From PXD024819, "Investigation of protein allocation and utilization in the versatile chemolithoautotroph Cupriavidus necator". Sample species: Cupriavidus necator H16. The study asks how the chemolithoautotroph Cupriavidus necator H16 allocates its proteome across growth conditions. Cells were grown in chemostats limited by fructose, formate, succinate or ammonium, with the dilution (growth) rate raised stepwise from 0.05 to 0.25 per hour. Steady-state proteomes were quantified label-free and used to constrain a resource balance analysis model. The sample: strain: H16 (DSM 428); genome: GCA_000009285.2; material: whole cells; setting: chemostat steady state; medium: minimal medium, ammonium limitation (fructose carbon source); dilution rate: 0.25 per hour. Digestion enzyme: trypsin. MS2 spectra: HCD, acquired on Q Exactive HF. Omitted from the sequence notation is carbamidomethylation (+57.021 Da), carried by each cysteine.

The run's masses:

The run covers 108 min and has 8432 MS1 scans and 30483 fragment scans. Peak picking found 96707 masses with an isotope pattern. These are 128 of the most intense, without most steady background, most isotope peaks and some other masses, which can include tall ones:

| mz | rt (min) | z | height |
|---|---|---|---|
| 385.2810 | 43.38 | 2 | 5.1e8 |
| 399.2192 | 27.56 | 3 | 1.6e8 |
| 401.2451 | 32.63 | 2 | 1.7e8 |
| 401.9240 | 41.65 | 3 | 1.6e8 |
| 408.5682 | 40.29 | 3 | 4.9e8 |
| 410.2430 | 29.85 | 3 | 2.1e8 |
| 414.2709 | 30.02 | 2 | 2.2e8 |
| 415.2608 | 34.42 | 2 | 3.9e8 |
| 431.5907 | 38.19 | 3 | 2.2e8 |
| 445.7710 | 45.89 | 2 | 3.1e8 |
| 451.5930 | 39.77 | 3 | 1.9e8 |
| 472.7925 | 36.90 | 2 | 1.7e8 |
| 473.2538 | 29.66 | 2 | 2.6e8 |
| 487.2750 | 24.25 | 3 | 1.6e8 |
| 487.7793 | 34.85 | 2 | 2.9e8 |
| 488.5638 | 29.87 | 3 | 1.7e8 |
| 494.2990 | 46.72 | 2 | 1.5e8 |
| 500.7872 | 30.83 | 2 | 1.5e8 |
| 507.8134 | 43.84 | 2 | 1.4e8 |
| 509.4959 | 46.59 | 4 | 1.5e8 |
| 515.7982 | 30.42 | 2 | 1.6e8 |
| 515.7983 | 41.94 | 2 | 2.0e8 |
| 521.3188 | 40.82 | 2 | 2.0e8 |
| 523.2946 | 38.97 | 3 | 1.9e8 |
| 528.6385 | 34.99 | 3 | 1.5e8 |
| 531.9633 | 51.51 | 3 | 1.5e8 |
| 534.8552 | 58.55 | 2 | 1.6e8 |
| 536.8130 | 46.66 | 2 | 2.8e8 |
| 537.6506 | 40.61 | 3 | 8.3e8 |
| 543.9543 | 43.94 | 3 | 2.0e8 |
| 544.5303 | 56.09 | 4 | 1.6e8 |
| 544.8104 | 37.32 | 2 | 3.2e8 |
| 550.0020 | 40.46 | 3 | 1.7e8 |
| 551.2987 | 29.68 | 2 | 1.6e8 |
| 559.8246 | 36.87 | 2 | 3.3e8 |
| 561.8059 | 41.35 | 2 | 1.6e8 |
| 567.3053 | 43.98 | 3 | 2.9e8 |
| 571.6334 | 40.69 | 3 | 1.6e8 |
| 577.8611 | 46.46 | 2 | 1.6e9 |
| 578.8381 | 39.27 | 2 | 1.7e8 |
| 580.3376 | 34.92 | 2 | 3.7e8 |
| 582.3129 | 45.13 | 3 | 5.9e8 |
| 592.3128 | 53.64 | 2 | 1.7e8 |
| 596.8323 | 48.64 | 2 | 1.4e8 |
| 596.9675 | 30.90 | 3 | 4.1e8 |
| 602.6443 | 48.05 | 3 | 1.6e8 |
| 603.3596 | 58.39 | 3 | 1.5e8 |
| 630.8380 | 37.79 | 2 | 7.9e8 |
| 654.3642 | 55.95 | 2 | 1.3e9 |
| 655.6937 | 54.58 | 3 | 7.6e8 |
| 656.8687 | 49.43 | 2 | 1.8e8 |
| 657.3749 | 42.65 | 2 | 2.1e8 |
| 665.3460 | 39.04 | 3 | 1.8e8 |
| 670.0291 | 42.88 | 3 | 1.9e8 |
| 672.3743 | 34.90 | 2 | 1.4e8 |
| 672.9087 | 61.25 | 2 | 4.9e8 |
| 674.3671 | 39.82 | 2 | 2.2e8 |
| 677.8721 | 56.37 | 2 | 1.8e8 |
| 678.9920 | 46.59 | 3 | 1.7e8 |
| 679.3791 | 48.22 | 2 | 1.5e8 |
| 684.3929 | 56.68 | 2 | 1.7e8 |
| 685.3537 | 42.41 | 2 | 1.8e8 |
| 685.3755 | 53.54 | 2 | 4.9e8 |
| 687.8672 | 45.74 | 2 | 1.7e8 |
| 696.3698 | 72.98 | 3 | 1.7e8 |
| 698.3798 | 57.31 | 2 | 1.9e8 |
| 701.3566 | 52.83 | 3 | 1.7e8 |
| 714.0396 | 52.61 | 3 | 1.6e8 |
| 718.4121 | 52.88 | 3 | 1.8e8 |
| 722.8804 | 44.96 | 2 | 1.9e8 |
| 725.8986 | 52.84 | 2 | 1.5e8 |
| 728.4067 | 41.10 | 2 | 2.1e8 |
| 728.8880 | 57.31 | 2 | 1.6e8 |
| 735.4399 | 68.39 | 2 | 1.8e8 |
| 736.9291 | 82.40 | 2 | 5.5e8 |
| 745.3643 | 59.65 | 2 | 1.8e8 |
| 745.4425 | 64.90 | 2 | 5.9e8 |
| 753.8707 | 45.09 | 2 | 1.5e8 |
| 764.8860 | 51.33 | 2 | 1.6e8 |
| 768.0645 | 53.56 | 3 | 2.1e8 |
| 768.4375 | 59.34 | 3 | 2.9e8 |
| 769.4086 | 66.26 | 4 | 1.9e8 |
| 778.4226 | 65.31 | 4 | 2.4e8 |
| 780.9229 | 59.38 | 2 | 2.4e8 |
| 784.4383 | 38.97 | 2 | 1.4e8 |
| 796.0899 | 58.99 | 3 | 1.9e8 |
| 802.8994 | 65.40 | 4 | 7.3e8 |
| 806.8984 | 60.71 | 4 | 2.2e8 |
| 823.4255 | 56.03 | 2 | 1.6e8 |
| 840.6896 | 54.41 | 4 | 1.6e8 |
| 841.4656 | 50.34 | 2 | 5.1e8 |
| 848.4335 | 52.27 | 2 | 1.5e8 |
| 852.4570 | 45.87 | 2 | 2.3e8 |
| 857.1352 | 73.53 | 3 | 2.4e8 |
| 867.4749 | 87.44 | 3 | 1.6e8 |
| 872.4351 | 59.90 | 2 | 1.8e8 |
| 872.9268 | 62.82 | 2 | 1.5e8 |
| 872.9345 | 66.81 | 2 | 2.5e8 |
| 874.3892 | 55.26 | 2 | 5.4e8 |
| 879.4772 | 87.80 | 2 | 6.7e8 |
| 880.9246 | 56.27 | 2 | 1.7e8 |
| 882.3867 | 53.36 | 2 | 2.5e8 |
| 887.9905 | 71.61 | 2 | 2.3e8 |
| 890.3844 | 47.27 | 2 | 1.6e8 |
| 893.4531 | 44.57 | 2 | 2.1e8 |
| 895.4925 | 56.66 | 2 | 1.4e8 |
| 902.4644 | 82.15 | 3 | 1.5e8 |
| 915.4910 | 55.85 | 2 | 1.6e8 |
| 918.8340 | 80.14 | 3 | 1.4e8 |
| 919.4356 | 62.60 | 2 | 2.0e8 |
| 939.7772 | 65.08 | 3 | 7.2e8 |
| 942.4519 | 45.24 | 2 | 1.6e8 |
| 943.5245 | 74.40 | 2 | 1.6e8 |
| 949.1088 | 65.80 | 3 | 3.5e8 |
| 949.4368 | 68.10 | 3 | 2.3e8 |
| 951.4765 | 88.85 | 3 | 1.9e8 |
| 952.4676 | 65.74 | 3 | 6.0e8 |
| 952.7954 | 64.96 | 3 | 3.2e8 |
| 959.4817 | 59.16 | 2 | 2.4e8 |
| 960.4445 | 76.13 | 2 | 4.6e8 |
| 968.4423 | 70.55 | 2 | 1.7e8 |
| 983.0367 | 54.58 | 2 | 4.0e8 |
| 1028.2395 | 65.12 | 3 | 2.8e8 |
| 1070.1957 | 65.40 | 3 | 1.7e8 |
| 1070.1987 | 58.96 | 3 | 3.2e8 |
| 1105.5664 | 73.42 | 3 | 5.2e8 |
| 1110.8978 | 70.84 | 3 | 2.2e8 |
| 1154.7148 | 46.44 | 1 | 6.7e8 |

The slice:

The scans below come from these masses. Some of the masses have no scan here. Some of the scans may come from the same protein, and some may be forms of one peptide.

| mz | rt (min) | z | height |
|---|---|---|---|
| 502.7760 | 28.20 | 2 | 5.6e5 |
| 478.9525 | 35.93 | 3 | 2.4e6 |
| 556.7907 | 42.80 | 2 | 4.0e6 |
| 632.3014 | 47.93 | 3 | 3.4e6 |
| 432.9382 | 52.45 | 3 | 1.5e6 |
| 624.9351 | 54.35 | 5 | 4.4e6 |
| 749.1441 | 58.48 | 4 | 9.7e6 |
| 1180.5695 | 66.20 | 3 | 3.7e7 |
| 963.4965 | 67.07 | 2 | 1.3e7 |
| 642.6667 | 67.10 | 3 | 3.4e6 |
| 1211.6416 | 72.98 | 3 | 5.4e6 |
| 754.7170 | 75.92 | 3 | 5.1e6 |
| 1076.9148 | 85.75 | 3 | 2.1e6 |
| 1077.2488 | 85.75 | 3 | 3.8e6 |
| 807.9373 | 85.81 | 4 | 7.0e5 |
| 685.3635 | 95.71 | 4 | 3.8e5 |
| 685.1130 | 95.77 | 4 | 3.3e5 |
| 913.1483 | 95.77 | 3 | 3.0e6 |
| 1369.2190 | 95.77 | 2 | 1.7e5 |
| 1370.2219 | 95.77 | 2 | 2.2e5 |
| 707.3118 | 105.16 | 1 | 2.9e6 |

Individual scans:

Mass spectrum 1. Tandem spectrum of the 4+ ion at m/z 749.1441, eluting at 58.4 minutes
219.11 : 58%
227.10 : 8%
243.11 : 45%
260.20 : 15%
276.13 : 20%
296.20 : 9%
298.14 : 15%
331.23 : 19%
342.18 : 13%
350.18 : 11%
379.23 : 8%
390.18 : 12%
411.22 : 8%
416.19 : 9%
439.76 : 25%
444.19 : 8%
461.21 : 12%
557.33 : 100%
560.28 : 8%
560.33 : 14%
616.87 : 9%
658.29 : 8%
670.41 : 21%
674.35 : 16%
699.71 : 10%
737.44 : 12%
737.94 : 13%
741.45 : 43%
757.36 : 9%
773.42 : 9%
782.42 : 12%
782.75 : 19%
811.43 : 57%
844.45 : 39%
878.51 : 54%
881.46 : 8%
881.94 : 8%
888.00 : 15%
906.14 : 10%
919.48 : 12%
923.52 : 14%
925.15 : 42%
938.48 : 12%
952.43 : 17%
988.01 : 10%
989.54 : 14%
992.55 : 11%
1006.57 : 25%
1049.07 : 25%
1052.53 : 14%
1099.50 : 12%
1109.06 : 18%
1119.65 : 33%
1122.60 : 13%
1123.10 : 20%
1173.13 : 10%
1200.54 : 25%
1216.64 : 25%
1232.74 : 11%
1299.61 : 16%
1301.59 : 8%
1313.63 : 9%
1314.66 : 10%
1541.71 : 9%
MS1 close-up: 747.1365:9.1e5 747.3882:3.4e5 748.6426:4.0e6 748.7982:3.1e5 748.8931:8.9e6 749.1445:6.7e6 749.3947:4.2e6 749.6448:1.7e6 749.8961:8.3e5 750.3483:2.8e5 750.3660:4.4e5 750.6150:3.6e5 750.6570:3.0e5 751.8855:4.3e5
Labelled peaks:
- 260.20: y2
- 331.23: y3
- 557.33: y5
- 670.41: y6
- 741.45: y7
- 878.51: y8
- 439.76: y8++
- 1006.57: y9
- 1119.65: y10
- 560.33: y10++
- 1232.74: y11
- 616.87: y11++
- 737.44: y14++
- 888.00: y16++
- 923.52: y17++
- 1049.07: y20++
- 699.71: y20+++
- 1122.60: y21++
- 1173.13: y22++
- 782.42: y22+++
- 1216.64: y23++
- 811.43: y23+++
- 844.45: y24+++
- 906.14: y26+++
- 925.15: y27+++
- 219.11: b2
- 276.13: b3
- 461.21: b5
- 560.28: b6
- 989.54: y9-NH3
- 444.19: b5-NH3
- 1200.54: b13-NH3
- 227.10: PE internal
- 243.11: GGQ internal
- 298.14: PEA internal
- 342.18: GGQV internal
- 390.18: FGGQ internal
- 411.22: AIPE internal
- 737.94: y14++ isotope
- 782.75: y22+++ isotope
- 1123.10: y21++ isotope
Proposed sequence: AFGGQVSTFGGHAWDAGLILQHAIPEALK with an M+2 precursor (confidence 99%)

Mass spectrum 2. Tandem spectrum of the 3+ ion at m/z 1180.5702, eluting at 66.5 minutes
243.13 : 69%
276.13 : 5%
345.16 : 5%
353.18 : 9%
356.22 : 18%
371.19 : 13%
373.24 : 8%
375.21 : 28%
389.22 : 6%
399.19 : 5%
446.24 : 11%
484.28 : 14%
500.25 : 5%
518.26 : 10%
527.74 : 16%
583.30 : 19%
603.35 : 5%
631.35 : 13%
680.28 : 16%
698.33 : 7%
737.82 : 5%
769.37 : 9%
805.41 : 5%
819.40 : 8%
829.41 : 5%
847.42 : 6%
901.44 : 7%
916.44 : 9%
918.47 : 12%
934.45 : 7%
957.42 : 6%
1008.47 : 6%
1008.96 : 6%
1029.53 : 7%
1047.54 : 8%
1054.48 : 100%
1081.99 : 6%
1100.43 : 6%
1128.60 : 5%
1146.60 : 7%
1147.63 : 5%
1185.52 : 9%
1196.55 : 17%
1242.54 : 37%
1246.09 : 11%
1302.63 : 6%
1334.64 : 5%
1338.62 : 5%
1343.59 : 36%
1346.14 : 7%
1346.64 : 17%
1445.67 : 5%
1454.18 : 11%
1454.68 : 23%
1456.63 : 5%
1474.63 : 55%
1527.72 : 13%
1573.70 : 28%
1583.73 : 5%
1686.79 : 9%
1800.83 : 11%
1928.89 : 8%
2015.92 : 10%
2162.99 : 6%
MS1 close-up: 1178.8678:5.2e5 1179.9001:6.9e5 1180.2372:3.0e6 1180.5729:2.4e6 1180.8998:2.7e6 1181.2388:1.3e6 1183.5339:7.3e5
Labelled peaks: nothing assigned
Proposed sequence: not identified
Several fragments fit a peptide of similar m/z: IELQFSESLVTQFSGANLVMTGMPGMADHAPMK [z=3] - b2 243.13, b3 356.22, y3 375.21, y4 446.24, b4 484.28, y5 583.30, b5 631.35, y6 698.33, y7 769.37, b7 847.42, b8 934.45, y9 957.42, b9 1047.54, y10 1054.48, b10 1146.60, y11 1185.52, y12 1242.54, y13 1343.59, y14 1474.63, y15 1573.70, y16 1686.79, y17 1800.83, y19 1928.89, y20 2015.92, y21 2162.99

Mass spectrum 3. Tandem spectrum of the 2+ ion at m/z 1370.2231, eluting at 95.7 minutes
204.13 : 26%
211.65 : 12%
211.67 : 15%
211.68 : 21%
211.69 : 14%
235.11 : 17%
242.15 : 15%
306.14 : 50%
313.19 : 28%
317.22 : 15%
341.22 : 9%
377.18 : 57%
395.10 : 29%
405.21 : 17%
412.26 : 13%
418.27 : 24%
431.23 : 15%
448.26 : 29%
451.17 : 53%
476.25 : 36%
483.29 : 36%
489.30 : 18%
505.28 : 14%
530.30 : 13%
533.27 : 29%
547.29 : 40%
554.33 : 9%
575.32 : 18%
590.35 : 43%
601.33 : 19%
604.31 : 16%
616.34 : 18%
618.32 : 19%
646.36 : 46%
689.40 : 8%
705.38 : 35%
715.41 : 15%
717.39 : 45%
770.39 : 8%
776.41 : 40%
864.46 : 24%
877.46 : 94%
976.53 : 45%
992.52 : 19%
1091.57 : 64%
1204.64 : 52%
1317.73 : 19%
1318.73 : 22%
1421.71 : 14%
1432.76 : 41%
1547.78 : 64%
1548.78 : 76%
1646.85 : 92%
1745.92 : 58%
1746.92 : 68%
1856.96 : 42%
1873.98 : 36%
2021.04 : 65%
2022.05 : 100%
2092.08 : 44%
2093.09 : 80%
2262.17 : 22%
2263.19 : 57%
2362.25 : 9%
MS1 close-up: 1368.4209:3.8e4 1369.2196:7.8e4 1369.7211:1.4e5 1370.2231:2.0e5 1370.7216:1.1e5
Labelled peaks:
- 204.13: y2
- 317.22: y3
- 418.27: y4
- 489.30: y5
- 590.35: y6
- 705.38: y7
- 776.41: y8
- 877.46: y9
- 976.53: y10
- 1204.64: y12
- 1317.73: y13
- 1432.76: y14
- 1547.78: y15
- 1745.92: y17
- 1873.98: y18
- 2021.04: y19
- 2092.08: y20
- 2262.17: y22
- 235.11: b2
- 306.14: b3
- 377.18: b4
- 476.25: b5
- 533.27: b6
- 646.36: b7
- 717.39: b8
- 864.46: b9
- 992.52: b10
- 1856.96: y18-NH3
- 448.26: a5
- 505.28: a6
- 689.40: a8
- 242.15: AAV internal
- 313.19: AAAV internal
- 341.22: AVGL internal
- 1318.73: y13 isotope
- 1548.78: y15 isotope
- 1746.92: y17 isotope
- 2022.05: y19 isotope
- 2093.09: y20 isotope
Proposed sequence: YAAAVGLAFQVVDDILDVTADTATLGK with an M+2 precursor (confidence 99%)

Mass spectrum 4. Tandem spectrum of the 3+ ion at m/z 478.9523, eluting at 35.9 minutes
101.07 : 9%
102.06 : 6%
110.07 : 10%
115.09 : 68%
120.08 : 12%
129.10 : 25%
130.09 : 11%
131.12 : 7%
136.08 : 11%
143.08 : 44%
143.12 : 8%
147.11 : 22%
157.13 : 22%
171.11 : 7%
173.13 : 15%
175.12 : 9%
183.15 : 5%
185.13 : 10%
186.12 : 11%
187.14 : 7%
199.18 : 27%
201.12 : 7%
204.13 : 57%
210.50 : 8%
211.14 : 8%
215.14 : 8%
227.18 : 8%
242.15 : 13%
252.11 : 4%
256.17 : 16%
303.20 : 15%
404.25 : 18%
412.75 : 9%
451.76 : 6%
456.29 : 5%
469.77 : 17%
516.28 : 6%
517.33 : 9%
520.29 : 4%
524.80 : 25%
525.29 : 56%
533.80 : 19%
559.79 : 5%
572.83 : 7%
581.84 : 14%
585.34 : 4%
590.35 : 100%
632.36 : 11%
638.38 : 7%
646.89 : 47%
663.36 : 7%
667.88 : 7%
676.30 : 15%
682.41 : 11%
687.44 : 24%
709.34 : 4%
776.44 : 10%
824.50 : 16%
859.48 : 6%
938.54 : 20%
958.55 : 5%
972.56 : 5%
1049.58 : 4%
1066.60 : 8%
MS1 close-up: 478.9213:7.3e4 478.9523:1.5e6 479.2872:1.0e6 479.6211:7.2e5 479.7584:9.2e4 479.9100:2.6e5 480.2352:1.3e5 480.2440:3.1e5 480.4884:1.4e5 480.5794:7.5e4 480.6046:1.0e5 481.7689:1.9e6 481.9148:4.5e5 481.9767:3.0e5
Labelled peaks:
- 147.11: y1
- 204.13: y2
- 303.20: y3
- 404.25: y4
- 517.33: y5
- 687.44: y7
- 824.50: y8
- 412.75: y8++
- 938.54: y9
- 469.77: y9++
- 1066.60: y10
- 533.80: y10++
- 590.35: y11++
- 646.89: y12++
- 682.41: y13++
- 143.08: b2
- 256.17: b3
- 129.10: y1-H2O
- 130.09: y1-NH3
- 186.12: y2-H2O
- 1049.58: y10-NH3
- 524.80: y10-H2O++
- 525.29: y10-NH3++
- 581.84: y11-NH3++
- 638.38: y12-NH3++
- 115.09: a2
- 143.12: GL-CO internal
- 157.13: AI-CO internal
- 171.11: GL internal
- 173.13: TV-CO internal
- 185.13: AI internal
- 187.14: LT-CO internal
- 199.18: IL-CO internal
- 201.12: TV internal
- 215.14: LT internal
- 227.18: IL internal
- 242.15: LQ internal
- 252.11: NH internal
- 101.07: imm(Q)
- 110.07: imm(H)
Proposed sequence: AAILQNHGLLTVGK (confidence 99%)

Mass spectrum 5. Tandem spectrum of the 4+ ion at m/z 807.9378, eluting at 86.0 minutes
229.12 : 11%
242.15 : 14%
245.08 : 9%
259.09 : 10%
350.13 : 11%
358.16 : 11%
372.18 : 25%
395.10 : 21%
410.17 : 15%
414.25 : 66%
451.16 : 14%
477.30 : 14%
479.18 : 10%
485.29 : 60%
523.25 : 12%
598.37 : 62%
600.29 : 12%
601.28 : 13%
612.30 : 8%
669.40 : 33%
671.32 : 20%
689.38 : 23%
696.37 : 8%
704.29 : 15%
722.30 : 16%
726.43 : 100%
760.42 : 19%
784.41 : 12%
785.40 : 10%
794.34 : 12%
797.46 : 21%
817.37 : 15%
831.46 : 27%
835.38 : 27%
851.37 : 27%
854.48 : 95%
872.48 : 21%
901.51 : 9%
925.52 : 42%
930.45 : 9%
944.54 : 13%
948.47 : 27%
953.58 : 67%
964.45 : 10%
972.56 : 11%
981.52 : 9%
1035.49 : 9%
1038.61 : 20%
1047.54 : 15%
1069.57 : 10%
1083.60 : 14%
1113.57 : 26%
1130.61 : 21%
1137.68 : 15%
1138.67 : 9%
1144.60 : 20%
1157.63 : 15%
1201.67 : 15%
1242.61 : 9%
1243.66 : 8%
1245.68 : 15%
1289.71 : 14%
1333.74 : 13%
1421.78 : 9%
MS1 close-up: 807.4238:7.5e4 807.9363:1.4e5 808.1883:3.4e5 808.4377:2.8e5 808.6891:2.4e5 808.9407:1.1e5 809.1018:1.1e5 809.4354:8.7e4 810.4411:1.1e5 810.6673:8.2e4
Labelled peaks:
- 414.25: y4
- 485.29: y5
- 598.37: y6
- 669.40: y7
- 726.43: y8
- 797.46: y9
- 854.48: y10
- 925.52: y11
- 1038.61: y12
- 1137.68: y13
- 350.13: b3
- 479.18: b4
- 722.30: b7
- 835.38: b8
- 948.47: b9
- 1047.54: b10
- 704.29: b7-H2O
- 817.37: b8-H2O
- 930.45: b9-H2O
- 242.15: LQ internal
- 245.08: DE internal
Proposed sequence: AYDEATALLVGDALQTQAFIVLAGAGAIAPAAR (confidence 99%)

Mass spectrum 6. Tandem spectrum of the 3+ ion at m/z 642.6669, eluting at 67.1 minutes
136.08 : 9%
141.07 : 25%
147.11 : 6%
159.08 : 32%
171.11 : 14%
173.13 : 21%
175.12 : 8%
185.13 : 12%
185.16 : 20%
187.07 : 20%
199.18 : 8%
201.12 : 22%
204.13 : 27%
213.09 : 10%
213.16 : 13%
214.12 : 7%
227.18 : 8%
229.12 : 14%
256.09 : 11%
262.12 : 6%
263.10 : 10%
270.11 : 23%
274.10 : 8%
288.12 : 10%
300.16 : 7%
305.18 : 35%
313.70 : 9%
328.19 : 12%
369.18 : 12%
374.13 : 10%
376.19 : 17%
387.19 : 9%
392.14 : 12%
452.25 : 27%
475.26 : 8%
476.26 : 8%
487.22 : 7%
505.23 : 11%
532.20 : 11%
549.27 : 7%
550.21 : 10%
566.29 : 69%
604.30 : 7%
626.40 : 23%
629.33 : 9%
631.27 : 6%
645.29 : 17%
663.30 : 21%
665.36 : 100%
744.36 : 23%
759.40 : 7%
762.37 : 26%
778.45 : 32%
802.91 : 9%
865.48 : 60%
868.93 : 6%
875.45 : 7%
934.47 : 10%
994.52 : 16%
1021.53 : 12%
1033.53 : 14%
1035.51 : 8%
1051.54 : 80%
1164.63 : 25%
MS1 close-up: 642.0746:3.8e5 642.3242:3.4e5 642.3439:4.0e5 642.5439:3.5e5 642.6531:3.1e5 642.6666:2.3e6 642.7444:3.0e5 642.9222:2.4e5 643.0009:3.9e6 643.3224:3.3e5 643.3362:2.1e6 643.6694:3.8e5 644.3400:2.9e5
Labelled peaks:
- 147.11: y1
- 204.13: y2
- 305.18: y3
- 452.25: y4
- 566.29: y5
- 665.36: y6
- 778.45: y7
- 865.48: y8
- 994.52: y9
- 1051.54: y10
- 1164.63: y11
- 159.08: b2
- 288.12: b3
- 550.21: b5
- 663.30: b6
- 762.37: b7
- 875.45: b8
- 549.27: y5-NH3
- 1033.53: y10-H2O
- 141.07: b2-H2O
- 270.11: b3-H2O
- 532.20: b5-H2O
- 645.29: b6-H2O
- 744.36: b7-H2O
- 171.11: IG internal
- 173.13: SL-CO internal
- 185.16: LV-CO internal
- 187.07: GE internal
- 201.12: SL internal
- 213.16: LV internal
- 214.12: VN internal
- 229.12: DL internal
- 256.09: GES-H2O internal
- 262.12: NF internal
- 263.10: FD internal
- 274.10: GES internal
- 300.16: IGE internal
- 328.19: DLV internal
- 374.13: EFD-H2O internal
- 376.19: FDL internal
- 387.19: IGES internal
- 392.14: EFD internal
- 475.26: FDLV internal
- 505.23: EFDL internal
Proposed sequence: GTEFDLVIGESLVNFTGK (confidence 99%)

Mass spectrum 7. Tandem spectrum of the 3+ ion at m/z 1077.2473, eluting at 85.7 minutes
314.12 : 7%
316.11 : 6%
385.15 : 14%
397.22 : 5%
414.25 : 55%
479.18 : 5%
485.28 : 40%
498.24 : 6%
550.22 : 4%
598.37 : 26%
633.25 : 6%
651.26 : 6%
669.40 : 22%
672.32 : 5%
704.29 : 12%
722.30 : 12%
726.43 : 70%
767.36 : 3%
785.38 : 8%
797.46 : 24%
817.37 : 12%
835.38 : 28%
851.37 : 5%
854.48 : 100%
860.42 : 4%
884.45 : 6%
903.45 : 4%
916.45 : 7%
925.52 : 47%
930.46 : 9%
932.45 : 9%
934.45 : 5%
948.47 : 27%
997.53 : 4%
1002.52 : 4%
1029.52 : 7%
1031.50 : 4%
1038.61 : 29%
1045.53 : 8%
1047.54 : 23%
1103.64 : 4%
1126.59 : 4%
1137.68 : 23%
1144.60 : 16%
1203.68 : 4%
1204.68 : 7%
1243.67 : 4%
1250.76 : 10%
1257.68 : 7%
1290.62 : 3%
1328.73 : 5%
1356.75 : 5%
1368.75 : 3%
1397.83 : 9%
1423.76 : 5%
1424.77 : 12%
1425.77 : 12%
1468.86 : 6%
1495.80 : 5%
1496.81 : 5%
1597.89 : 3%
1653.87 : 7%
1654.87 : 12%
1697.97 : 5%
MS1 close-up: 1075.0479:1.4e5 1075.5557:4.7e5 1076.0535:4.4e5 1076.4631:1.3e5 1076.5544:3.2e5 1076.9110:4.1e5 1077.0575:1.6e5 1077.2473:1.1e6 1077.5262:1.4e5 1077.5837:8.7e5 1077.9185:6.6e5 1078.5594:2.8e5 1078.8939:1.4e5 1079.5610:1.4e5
Labelled peaks:
- 414.25: y4
- 485.28: y5
- 598.37: y6
- 669.40: y7
- 726.43: y8
- 797.46: y9
- 854.48: y10
- 925.52: y11
- 1038.61: y12
- 1137.68: y13
- 1250.76: y14
- 1397.83: y15
- 1468.86: y16
- 1697.97: y18
- 479.18: b4
- 550.22: b5
- 651.26: b6
- 722.30: b7
- 835.38: b8
- 948.47: b9
- 1047.54: b10
- 1290.62: b13
- 397.22: y4-NH3
- 633.25: b6-H2O
- 704.29: b7-H2O
- 817.37: b8-H2O
- 930.46: b9-H2O
- 1029.52: b10-H2O
- 316.11: DEA internal
Proposed sequence: AYDEATALLVGDALQTQAFIVLAGAGAIAPAAR with an M+1 precursor (confidence 99%)

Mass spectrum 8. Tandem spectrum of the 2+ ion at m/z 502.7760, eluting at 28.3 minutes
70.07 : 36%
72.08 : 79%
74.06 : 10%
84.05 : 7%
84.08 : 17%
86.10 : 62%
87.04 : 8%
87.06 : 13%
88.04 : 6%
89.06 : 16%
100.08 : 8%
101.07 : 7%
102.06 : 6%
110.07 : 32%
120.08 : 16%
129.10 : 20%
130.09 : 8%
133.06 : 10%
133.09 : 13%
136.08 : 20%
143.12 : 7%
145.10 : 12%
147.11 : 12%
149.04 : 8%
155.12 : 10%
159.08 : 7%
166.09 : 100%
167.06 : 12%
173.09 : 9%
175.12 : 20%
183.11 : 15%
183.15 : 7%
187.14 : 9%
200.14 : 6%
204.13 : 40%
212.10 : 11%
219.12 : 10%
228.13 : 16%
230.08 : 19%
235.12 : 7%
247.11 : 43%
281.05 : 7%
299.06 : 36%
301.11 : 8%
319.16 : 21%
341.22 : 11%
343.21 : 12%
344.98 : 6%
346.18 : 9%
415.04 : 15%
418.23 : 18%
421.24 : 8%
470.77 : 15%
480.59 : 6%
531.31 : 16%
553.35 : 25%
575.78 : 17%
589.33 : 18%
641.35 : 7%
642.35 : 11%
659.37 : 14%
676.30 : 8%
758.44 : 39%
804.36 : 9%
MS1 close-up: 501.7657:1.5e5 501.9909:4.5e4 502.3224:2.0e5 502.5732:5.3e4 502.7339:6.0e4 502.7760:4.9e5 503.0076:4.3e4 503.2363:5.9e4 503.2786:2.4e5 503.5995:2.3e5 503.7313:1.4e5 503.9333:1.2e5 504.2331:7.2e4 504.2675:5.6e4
Labelled peaks:
- 147.11: y1
- 204.13: y2
- 319.16: y3
- 418.23: y4
- 531.31: y5
- 659.37: y6
- 758.44: y7
- 247.11: b2
- 346.18: b3
- 129.10: y1-H2O
- 130.09: y1-NH3
- 642.35: y6-NH3
- 183.11: b2-CH4SO
- 219.12: a2
- 470.77: p-CH4SO++
- 341.22: VQI internal
- 72.08: imm(V)
- 84.05: imm(Q-NH3)
- 84.08: imm(K-NH3)
- 86.10: imm(L/I)
- 88.04: imm(D)
- 101.07: imm(Q)
Proposed sequence: VM(ox)VQIVDGK (confidence 99%)
Further peaks fit a co-eluting peptide: RDAAFDAGM(ox)PIPAR [z=3] - y1 175.12, y3 343.21, y5 553.35, b6 676.30, b8 804.36

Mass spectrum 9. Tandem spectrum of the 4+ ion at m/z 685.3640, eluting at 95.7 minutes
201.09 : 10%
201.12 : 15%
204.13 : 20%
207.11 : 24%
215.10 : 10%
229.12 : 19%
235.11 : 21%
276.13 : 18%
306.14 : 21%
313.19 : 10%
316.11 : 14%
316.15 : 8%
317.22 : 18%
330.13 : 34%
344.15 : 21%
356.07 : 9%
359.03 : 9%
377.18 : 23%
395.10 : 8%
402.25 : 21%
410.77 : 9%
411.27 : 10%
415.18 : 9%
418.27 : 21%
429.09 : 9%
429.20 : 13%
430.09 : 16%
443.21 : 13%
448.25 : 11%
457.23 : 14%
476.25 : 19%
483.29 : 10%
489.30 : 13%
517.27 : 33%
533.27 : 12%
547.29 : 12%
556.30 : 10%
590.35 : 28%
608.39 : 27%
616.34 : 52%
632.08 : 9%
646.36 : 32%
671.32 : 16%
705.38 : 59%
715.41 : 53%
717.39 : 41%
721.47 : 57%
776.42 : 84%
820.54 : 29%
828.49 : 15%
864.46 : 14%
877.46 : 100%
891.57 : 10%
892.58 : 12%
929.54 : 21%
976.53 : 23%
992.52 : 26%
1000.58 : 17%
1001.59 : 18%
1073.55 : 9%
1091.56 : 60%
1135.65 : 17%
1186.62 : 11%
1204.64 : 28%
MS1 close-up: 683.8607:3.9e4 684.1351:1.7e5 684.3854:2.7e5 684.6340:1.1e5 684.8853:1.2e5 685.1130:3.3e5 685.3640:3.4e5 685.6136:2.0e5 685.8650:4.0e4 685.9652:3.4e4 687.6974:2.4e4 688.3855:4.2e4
Labelled peaks:
- 204.13: y2
- 317.22: y3
- 418.27: y4
- 489.30: y5
- 590.35: y6
- 705.38: y7
- 776.42: y8
- 877.46: y9
- 976.53: y10
- 1091.56: y11
- 1204.64: y12
- 235.11: b2
- 306.14: b3
- 377.18: b4
- 476.25: b5
- 533.27: b6
- 646.36: b7
- 717.39: b8
- 864.46: b9
- 992.52: b10
- 201.12: y4-NH3++
- 1073.55: y11-H2O
- 1186.62: y12-H2O
- 207.11: a2
- 448.25: a5
- 215.10: VD internal
- 229.12: DI internal
- 276.13: FQ internal
- 313.19: AAAV internal
- 316.15: DVT internal
- 330.13: VDD internal
- 344.15: DDI internal
- 429.20: VVDD internal
- 443.21: VDDI internal
- 457.23: DDIL internal
Proposed sequence: YAAAVGLAFQVVDDILDVTADTATLGK with an M+1 precursor (confidence 99%)

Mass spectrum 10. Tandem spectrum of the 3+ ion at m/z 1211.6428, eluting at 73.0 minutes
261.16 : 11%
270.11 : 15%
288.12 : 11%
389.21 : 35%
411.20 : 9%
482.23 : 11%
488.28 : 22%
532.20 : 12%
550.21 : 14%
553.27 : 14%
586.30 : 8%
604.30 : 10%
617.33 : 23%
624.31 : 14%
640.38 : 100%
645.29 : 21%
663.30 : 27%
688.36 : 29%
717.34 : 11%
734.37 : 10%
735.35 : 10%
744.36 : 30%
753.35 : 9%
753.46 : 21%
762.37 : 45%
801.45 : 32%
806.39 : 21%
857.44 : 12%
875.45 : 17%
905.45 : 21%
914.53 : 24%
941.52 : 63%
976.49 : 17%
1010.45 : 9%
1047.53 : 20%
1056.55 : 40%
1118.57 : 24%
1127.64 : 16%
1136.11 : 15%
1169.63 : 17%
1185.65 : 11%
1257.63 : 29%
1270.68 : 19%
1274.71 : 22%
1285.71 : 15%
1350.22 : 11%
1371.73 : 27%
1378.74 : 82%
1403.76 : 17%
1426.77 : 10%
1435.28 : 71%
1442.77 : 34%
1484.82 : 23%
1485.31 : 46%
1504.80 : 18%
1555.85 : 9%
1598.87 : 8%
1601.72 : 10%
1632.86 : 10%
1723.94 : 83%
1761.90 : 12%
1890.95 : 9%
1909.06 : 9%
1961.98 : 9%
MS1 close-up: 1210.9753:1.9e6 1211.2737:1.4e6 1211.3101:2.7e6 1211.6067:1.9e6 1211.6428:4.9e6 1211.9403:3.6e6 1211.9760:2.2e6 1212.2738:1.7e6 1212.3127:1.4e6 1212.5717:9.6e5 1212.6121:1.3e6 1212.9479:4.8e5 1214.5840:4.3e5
Labelled peaks:
- 640.38: y6
- 753.46: y7
- 941.52: y9
- 1056.55: y10
- 1169.63: y11
- 1270.68: y12
- 1371.73: y13
- 1442.77: y14
- 1555.85: y15
- 1723.94: y17
- 1909.06: y19
- 1136.11: y22++
- 1185.65: y23++
- 1285.71: y25++
- 1350.22: y26++
- 1378.74: y27++
- 1435.28: y28++
- 1484.82: y29++
- 1598.87: y31++
- 288.12: b3
- 550.21: b5
- 663.30: b6
- 762.37: b7
- 875.45: b8
- 1426.77: y28-NH3++
- 270.11: b3-H2O
- 532.20: b5-H2O
- 645.29: b6-H2O
- 744.36: b7-H2O
- 857.44: b8-H2O
- 1890.95: b18-NH3
- 734.37: a7
- 1485.31: y29++ isotope
Proposed sequence: GTEFDLVIGESLVNFTGKPAIATTIN(deam)GMLPGPTLR with an M+2 precursor (confidence 90%)

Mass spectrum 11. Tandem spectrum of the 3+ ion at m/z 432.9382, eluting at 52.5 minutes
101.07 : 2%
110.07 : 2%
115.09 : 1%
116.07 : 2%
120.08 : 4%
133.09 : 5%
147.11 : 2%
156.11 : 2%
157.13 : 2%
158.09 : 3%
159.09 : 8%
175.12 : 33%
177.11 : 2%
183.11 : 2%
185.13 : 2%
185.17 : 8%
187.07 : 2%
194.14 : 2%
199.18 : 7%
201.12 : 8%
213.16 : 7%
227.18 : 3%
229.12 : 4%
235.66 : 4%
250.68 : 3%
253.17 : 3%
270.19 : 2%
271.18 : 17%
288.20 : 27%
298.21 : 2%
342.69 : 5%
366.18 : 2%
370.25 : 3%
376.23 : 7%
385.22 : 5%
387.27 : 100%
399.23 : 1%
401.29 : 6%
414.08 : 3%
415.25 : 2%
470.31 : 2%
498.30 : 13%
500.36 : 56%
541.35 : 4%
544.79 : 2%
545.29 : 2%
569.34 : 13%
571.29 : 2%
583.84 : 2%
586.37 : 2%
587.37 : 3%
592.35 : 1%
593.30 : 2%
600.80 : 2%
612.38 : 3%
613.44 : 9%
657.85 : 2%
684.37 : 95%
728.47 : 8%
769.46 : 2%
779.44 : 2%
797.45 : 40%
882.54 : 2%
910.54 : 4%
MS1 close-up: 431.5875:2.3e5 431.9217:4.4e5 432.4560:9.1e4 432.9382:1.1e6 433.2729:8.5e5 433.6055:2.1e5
Labelled peaks:
- 175.12: y1
- 288.20: y2
- 387.27: y3
- 194.14: y3++
- 500.36: y4
- 250.68: y4++
- 613.44: y5
- 728.47: y6
- 270.19: b2
- 385.22: b3
- 498.30: b4
- 569.34: b5
- 684.37: b6
- 342.69: b6++
- 797.45: b7
- 399.23: b7++
- 910.54: b8
- 158.09: y1-NH3
- 271.18: y2-NH3
- 370.25: y3-NH3
- 253.17: b2-NH3
- 779.44: b7-H2O
- 470.31: a4
- 541.35: a5
- 769.46: a7
- 882.54: a8
- 157.13: LA-CO internal
- 185.13: LA internal
- 185.17: IV-CO internal
- 187.07: AD internal
- 199.18: LI-CO internal
- 201.12: DL-CO internal
- 213.16: IV internal
- 227.18: LI internal
- 229.12: DL internal
Proposed sequence: LRDLADLIVLR (confidence 99%)

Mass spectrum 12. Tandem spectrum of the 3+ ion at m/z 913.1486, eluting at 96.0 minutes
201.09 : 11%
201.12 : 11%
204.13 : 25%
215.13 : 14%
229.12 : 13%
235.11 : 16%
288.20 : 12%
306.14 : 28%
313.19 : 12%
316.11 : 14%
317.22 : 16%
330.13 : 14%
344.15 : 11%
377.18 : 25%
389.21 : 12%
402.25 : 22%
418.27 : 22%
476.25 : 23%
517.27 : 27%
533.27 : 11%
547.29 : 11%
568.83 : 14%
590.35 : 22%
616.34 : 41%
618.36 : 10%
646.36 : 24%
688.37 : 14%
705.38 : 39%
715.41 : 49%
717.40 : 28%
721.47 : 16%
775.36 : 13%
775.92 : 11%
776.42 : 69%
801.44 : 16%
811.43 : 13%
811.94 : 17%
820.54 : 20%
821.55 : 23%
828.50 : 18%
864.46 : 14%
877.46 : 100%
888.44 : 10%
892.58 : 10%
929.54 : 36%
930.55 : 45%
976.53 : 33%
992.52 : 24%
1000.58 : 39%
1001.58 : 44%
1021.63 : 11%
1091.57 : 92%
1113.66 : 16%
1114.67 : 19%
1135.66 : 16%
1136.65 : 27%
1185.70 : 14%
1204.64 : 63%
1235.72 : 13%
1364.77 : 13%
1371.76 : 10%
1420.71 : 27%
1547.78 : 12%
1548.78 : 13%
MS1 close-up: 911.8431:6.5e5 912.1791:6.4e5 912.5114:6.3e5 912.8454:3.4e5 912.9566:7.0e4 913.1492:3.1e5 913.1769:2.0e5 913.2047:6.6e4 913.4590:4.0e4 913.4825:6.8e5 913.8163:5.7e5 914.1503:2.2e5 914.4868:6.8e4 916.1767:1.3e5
Labelled peaks:
- 204.13: y2
- 317.22: y3
- 418.27: y4
- 590.35: y6
- 705.38: y7
- 776.42: y8
- 877.46: y9
- 976.53: y10
- 1091.57: y11
- 1204.64: y12
- 1547.78: y15
- 811.43: y24+++
- 235.11: b2
- 306.14: b3
- 377.18: b4
- 476.25: b5
- 533.27: b6
- 646.36: b7
- 717.40: b8
- 864.46: b9
- 992.52: b10
- 1420.71: b14
- 201.12: y4-NH3++
- 618.36: a7
- 229.12: DI internal
- 313.19: AAAV internal
- 330.13: VDD internal
- 344.15: DDI internal
- 1548.78: y15 isotope
Proposed sequence: YAAAVGLAFQVVDDILDVTADTATLGK (confidence 99%)

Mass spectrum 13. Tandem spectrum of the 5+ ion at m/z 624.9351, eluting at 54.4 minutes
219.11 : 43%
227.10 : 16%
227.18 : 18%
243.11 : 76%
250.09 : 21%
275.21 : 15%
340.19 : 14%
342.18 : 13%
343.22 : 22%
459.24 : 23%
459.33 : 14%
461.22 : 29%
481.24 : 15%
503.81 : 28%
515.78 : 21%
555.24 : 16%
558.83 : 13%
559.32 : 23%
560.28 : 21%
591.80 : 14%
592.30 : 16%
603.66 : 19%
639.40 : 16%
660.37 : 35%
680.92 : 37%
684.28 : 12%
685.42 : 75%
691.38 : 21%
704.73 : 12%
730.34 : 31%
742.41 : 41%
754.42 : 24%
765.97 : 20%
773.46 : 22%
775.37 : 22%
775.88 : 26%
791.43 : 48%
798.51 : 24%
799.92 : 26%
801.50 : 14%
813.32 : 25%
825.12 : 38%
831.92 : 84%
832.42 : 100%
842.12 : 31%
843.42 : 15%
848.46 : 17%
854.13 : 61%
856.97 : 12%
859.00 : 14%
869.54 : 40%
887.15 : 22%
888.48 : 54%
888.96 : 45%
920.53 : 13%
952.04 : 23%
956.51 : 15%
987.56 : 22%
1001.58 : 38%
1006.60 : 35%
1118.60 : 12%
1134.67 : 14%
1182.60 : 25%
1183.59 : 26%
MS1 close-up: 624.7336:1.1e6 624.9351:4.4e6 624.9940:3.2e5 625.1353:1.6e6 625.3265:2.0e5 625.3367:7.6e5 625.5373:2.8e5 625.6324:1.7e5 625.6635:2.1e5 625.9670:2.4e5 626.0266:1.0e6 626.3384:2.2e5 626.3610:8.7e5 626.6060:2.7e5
Labelled peaks:
- 275.21: y2
- 459.33: y4
- 685.42: y6
- 343.22: y6++
- 798.51: y7
- 869.54: y8
- 1006.60: y9
- 503.81: y9++
- 1134.67: y10
- 680.92: y12++
- 765.97: y14++
- 801.50: y15++
- 859.00: y16++
- 952.04: y17++
- 987.56: y18++
- 742.41: y21+++
- 791.43: y22+++
- 825.12: y23+++
- 854.13: y24+++
- 887.15: y25+++
- 219.11: b2
- 461.22: b5
- 560.28: b6
- 558.83: y10-H2O++
- 559.32: y10-NH3++
- 227.10: PE internal
- 227.18: LI internal
- 243.11: GGQ internal
- 340.19: IPE internal
- 342.18: GGQV internal
Proposed sequence: AFGGQVSTFGGHAWDAGLILQHAIPEALKK with an M+1 precursor (confidence 99%)

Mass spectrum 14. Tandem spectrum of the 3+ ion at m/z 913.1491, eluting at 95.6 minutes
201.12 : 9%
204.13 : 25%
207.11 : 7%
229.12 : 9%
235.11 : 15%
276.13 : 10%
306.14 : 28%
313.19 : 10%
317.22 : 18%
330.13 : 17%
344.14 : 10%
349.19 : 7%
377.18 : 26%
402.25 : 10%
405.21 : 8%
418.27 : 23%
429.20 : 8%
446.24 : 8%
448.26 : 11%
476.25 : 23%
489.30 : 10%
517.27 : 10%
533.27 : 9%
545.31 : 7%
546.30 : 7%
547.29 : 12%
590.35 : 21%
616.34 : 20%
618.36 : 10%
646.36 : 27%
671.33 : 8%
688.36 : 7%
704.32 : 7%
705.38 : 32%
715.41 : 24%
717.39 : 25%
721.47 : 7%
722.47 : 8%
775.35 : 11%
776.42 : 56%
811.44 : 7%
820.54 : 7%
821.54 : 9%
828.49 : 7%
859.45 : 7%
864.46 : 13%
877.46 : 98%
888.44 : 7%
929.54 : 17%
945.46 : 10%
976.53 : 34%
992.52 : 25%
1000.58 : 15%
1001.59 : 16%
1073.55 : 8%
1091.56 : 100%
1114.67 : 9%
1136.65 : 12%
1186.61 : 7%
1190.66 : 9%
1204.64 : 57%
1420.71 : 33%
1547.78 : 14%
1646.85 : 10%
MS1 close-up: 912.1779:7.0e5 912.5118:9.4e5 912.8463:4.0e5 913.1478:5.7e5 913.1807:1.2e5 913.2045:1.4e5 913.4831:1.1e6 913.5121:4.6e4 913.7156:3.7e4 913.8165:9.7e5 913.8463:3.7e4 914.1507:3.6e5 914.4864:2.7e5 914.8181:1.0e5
The same precursor as scan 12 and at about the same time. Shared peaks include scan 12's y7, y8, y9, y10, y11, y12, y15 and y24+++.
Labelled peaks:
- 204.13: y2
- 317.22: y3
- 418.27: y4
- 489.30: y5
- 590.35: y6
- 705.38: y7
- 776.42: y8
- 877.46: y9
- 976.53: y10
- 1091.56: y11
- 1204.64: y12
- 1547.78: y15
- 811.44: y24+++
- 235.11: b2
- 306.14: b3
- 377.18: b4
- 476.25: b5
- 533.27: b6
- 646.36: b7
- 717.39: b8
- 864.46: b9
- 992.52: b10
- 1190.66: b12
- 1420.71: b14
- 201.12: y4-NH3++
- 859.45: y9-H2O
- 1073.55: y11-H2O
- 207.11: a2
- 349.19: a4
- 448.26: a5
- 618.36: a7
- 229.12: DI internal
- 276.13: FQ internal
- 313.19: AAAV internal
- 330.13: VDD internal
- 344.14: DDI internal
- 429.20: VVDD internal
- 446.24: AFQV internal
Proposed sequence: YAAAVGLAFQVVDDILDVTADTATLGK (confidence 99%)

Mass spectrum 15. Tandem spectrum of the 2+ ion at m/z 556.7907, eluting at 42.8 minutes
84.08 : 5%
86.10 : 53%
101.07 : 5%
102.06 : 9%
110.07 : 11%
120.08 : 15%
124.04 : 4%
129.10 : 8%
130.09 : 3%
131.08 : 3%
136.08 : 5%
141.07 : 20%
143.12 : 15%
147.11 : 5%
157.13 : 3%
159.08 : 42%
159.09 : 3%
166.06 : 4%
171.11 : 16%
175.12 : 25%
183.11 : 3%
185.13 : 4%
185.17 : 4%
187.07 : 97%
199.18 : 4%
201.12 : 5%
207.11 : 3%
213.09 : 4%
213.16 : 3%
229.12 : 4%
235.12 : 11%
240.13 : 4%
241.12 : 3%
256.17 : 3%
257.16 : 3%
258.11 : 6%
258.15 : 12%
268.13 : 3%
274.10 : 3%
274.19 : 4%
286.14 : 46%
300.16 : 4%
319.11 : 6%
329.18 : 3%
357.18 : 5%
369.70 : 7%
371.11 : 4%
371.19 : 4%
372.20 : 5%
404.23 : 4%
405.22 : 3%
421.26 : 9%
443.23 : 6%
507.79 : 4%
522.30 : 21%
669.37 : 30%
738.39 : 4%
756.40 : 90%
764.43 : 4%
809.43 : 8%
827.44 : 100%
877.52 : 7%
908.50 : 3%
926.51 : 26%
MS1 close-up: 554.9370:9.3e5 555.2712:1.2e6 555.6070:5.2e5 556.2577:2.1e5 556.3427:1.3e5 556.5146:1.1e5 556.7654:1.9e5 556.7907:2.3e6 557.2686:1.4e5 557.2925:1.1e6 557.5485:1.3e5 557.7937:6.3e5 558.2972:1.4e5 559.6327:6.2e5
Labelled peaks:
- 175.12: y1
- 274.19: y2
- 421.26: y3
- 522.30: y4
- 669.37: y5
- 756.40: y6
- 827.44: y7
- 926.51: y8
- 187.07: b2
- 286.14: b3
- 357.18: b4
- 257.16: y2-NH3
- 404.23: y3-NH3
- 738.39: y6-H2O
- 369.70: y6-H2O++
- 809.43: y7-H2O
- 405.22: y7-H2O++
- 908.50: y8-H2O
- 268.13: b3-H2O
- 159.08: a2
- 258.15: a3
- 329.18: a4
- 143.12: VA-CO internal
- 171.11: VA internal
- 201.12: EV-CO internal
- 229.12: EV internal
- 300.16: EVA internal
- 102.06: imm(E)
- 120.08: imm(F)
Proposed sequence: GEVASFTFVR (confidence 99%)

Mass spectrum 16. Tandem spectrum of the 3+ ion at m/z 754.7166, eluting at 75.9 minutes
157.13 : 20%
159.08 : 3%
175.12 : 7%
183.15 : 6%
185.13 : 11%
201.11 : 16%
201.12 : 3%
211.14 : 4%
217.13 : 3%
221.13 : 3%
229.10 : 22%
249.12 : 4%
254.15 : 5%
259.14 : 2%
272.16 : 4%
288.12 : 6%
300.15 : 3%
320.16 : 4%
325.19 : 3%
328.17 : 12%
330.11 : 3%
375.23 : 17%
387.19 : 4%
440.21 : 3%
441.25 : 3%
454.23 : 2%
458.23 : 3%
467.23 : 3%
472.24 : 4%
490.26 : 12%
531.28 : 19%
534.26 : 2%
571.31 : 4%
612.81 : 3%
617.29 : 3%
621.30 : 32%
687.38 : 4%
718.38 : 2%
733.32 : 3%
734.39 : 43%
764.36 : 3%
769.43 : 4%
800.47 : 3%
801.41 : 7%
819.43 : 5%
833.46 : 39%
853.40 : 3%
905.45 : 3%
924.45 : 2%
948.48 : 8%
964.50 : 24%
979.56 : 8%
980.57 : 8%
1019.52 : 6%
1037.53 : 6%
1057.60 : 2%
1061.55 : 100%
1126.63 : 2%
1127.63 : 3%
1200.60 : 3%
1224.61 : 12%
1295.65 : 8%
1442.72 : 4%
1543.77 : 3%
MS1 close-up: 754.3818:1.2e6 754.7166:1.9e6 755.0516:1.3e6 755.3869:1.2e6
Labelled peaks: nothing assigned
Proposed sequence: unknown

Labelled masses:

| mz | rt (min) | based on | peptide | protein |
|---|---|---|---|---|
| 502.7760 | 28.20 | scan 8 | VM(ox)VQIVDGK | ABC transporter substrate-binding protein (Q0K5K9) |
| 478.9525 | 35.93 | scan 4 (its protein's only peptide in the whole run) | AAILQNHGLLTVGK | Ribulose-5-phosphate 4-epimerase or aldolase (Q0KBF5) (rests on one peptide) |
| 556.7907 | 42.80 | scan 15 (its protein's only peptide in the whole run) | GEVASFTFVR | PHG310 (rests on one peptide) |
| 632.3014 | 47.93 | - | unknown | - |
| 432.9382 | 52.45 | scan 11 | LRDLADLIVLR | ispA |
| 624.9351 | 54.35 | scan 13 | AFGGQVSTFGGHAWDAGLILQHAIPEALKK with an M+1 precursor | ABC transporter substrate-binding protein (Q0K5K9) |
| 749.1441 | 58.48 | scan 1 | AFGGQVSTFGGHAWDAGLILQHAIPEALK with an M+2 precursor | ABC transporter substrate-binding protein (Q0K5K9) |
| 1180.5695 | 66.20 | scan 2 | unknown | - |
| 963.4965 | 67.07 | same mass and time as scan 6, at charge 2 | GTEFDLVIGESLVNFTGK | copA |
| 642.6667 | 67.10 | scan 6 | GTEFDLVIGESLVNFTGK | copA |
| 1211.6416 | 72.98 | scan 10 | GTEFDLVIGESLVNFTGKPAIATTIN(deam)GMLPGPTLR with an M+2 precursor | copA |
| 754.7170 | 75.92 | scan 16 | unknown | - |
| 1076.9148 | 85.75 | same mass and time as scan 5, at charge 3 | AYDEATALLVGDALQTQAFIVLAGAGAIAPAAR | ispA |
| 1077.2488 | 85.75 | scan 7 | AYDEATALLVGDALQTQAFIVLAGAGAIAPAAR with an M+1 precursor | ispA |
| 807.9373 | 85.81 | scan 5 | AYDEATALLVGDALQTQAFIVLAGAGAIAPAAR | ispA |
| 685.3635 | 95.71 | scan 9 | YAAAVGLAFQVVDDILDVTADTATLGK with an M+1 precursor | ispA |
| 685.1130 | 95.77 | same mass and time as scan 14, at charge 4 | YAAAVGLAFQVVDDILDVTADTATLGK | ispA |
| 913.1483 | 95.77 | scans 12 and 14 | YAAAVGLAFQVVDDILDVTADTATLGK | ispA |
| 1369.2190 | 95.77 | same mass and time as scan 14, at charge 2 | YAAAVGLAFQVVDDILDVTADTATLGK | ispA |
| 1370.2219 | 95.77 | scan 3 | YAAAVGLAFQVVDDILDVTADTATLGK with an M+2 precursor | ispA |
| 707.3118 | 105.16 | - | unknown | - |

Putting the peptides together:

- Scans 1, 8 and 13: 3 peptides of ABC transporter substrate-binding protein (H16_A3655, Q0K5K9). These scans cover residues 295-324 and 369-377 of its 383 residues.
- Scans 3, 5, 7, 9, 11, 12 and 14: 3 peptides of Geranyl transferase (ispA, Q0K859). These scans cover residues 105-137, 209-235 and 282-292 of its 294 residues.
- Scans 6 and 10: 2 peptides of Copper resistance protein A, multi-copper oxidase (copA, Q0JZ57). These scans cover residues 64-98 of its 614 residues.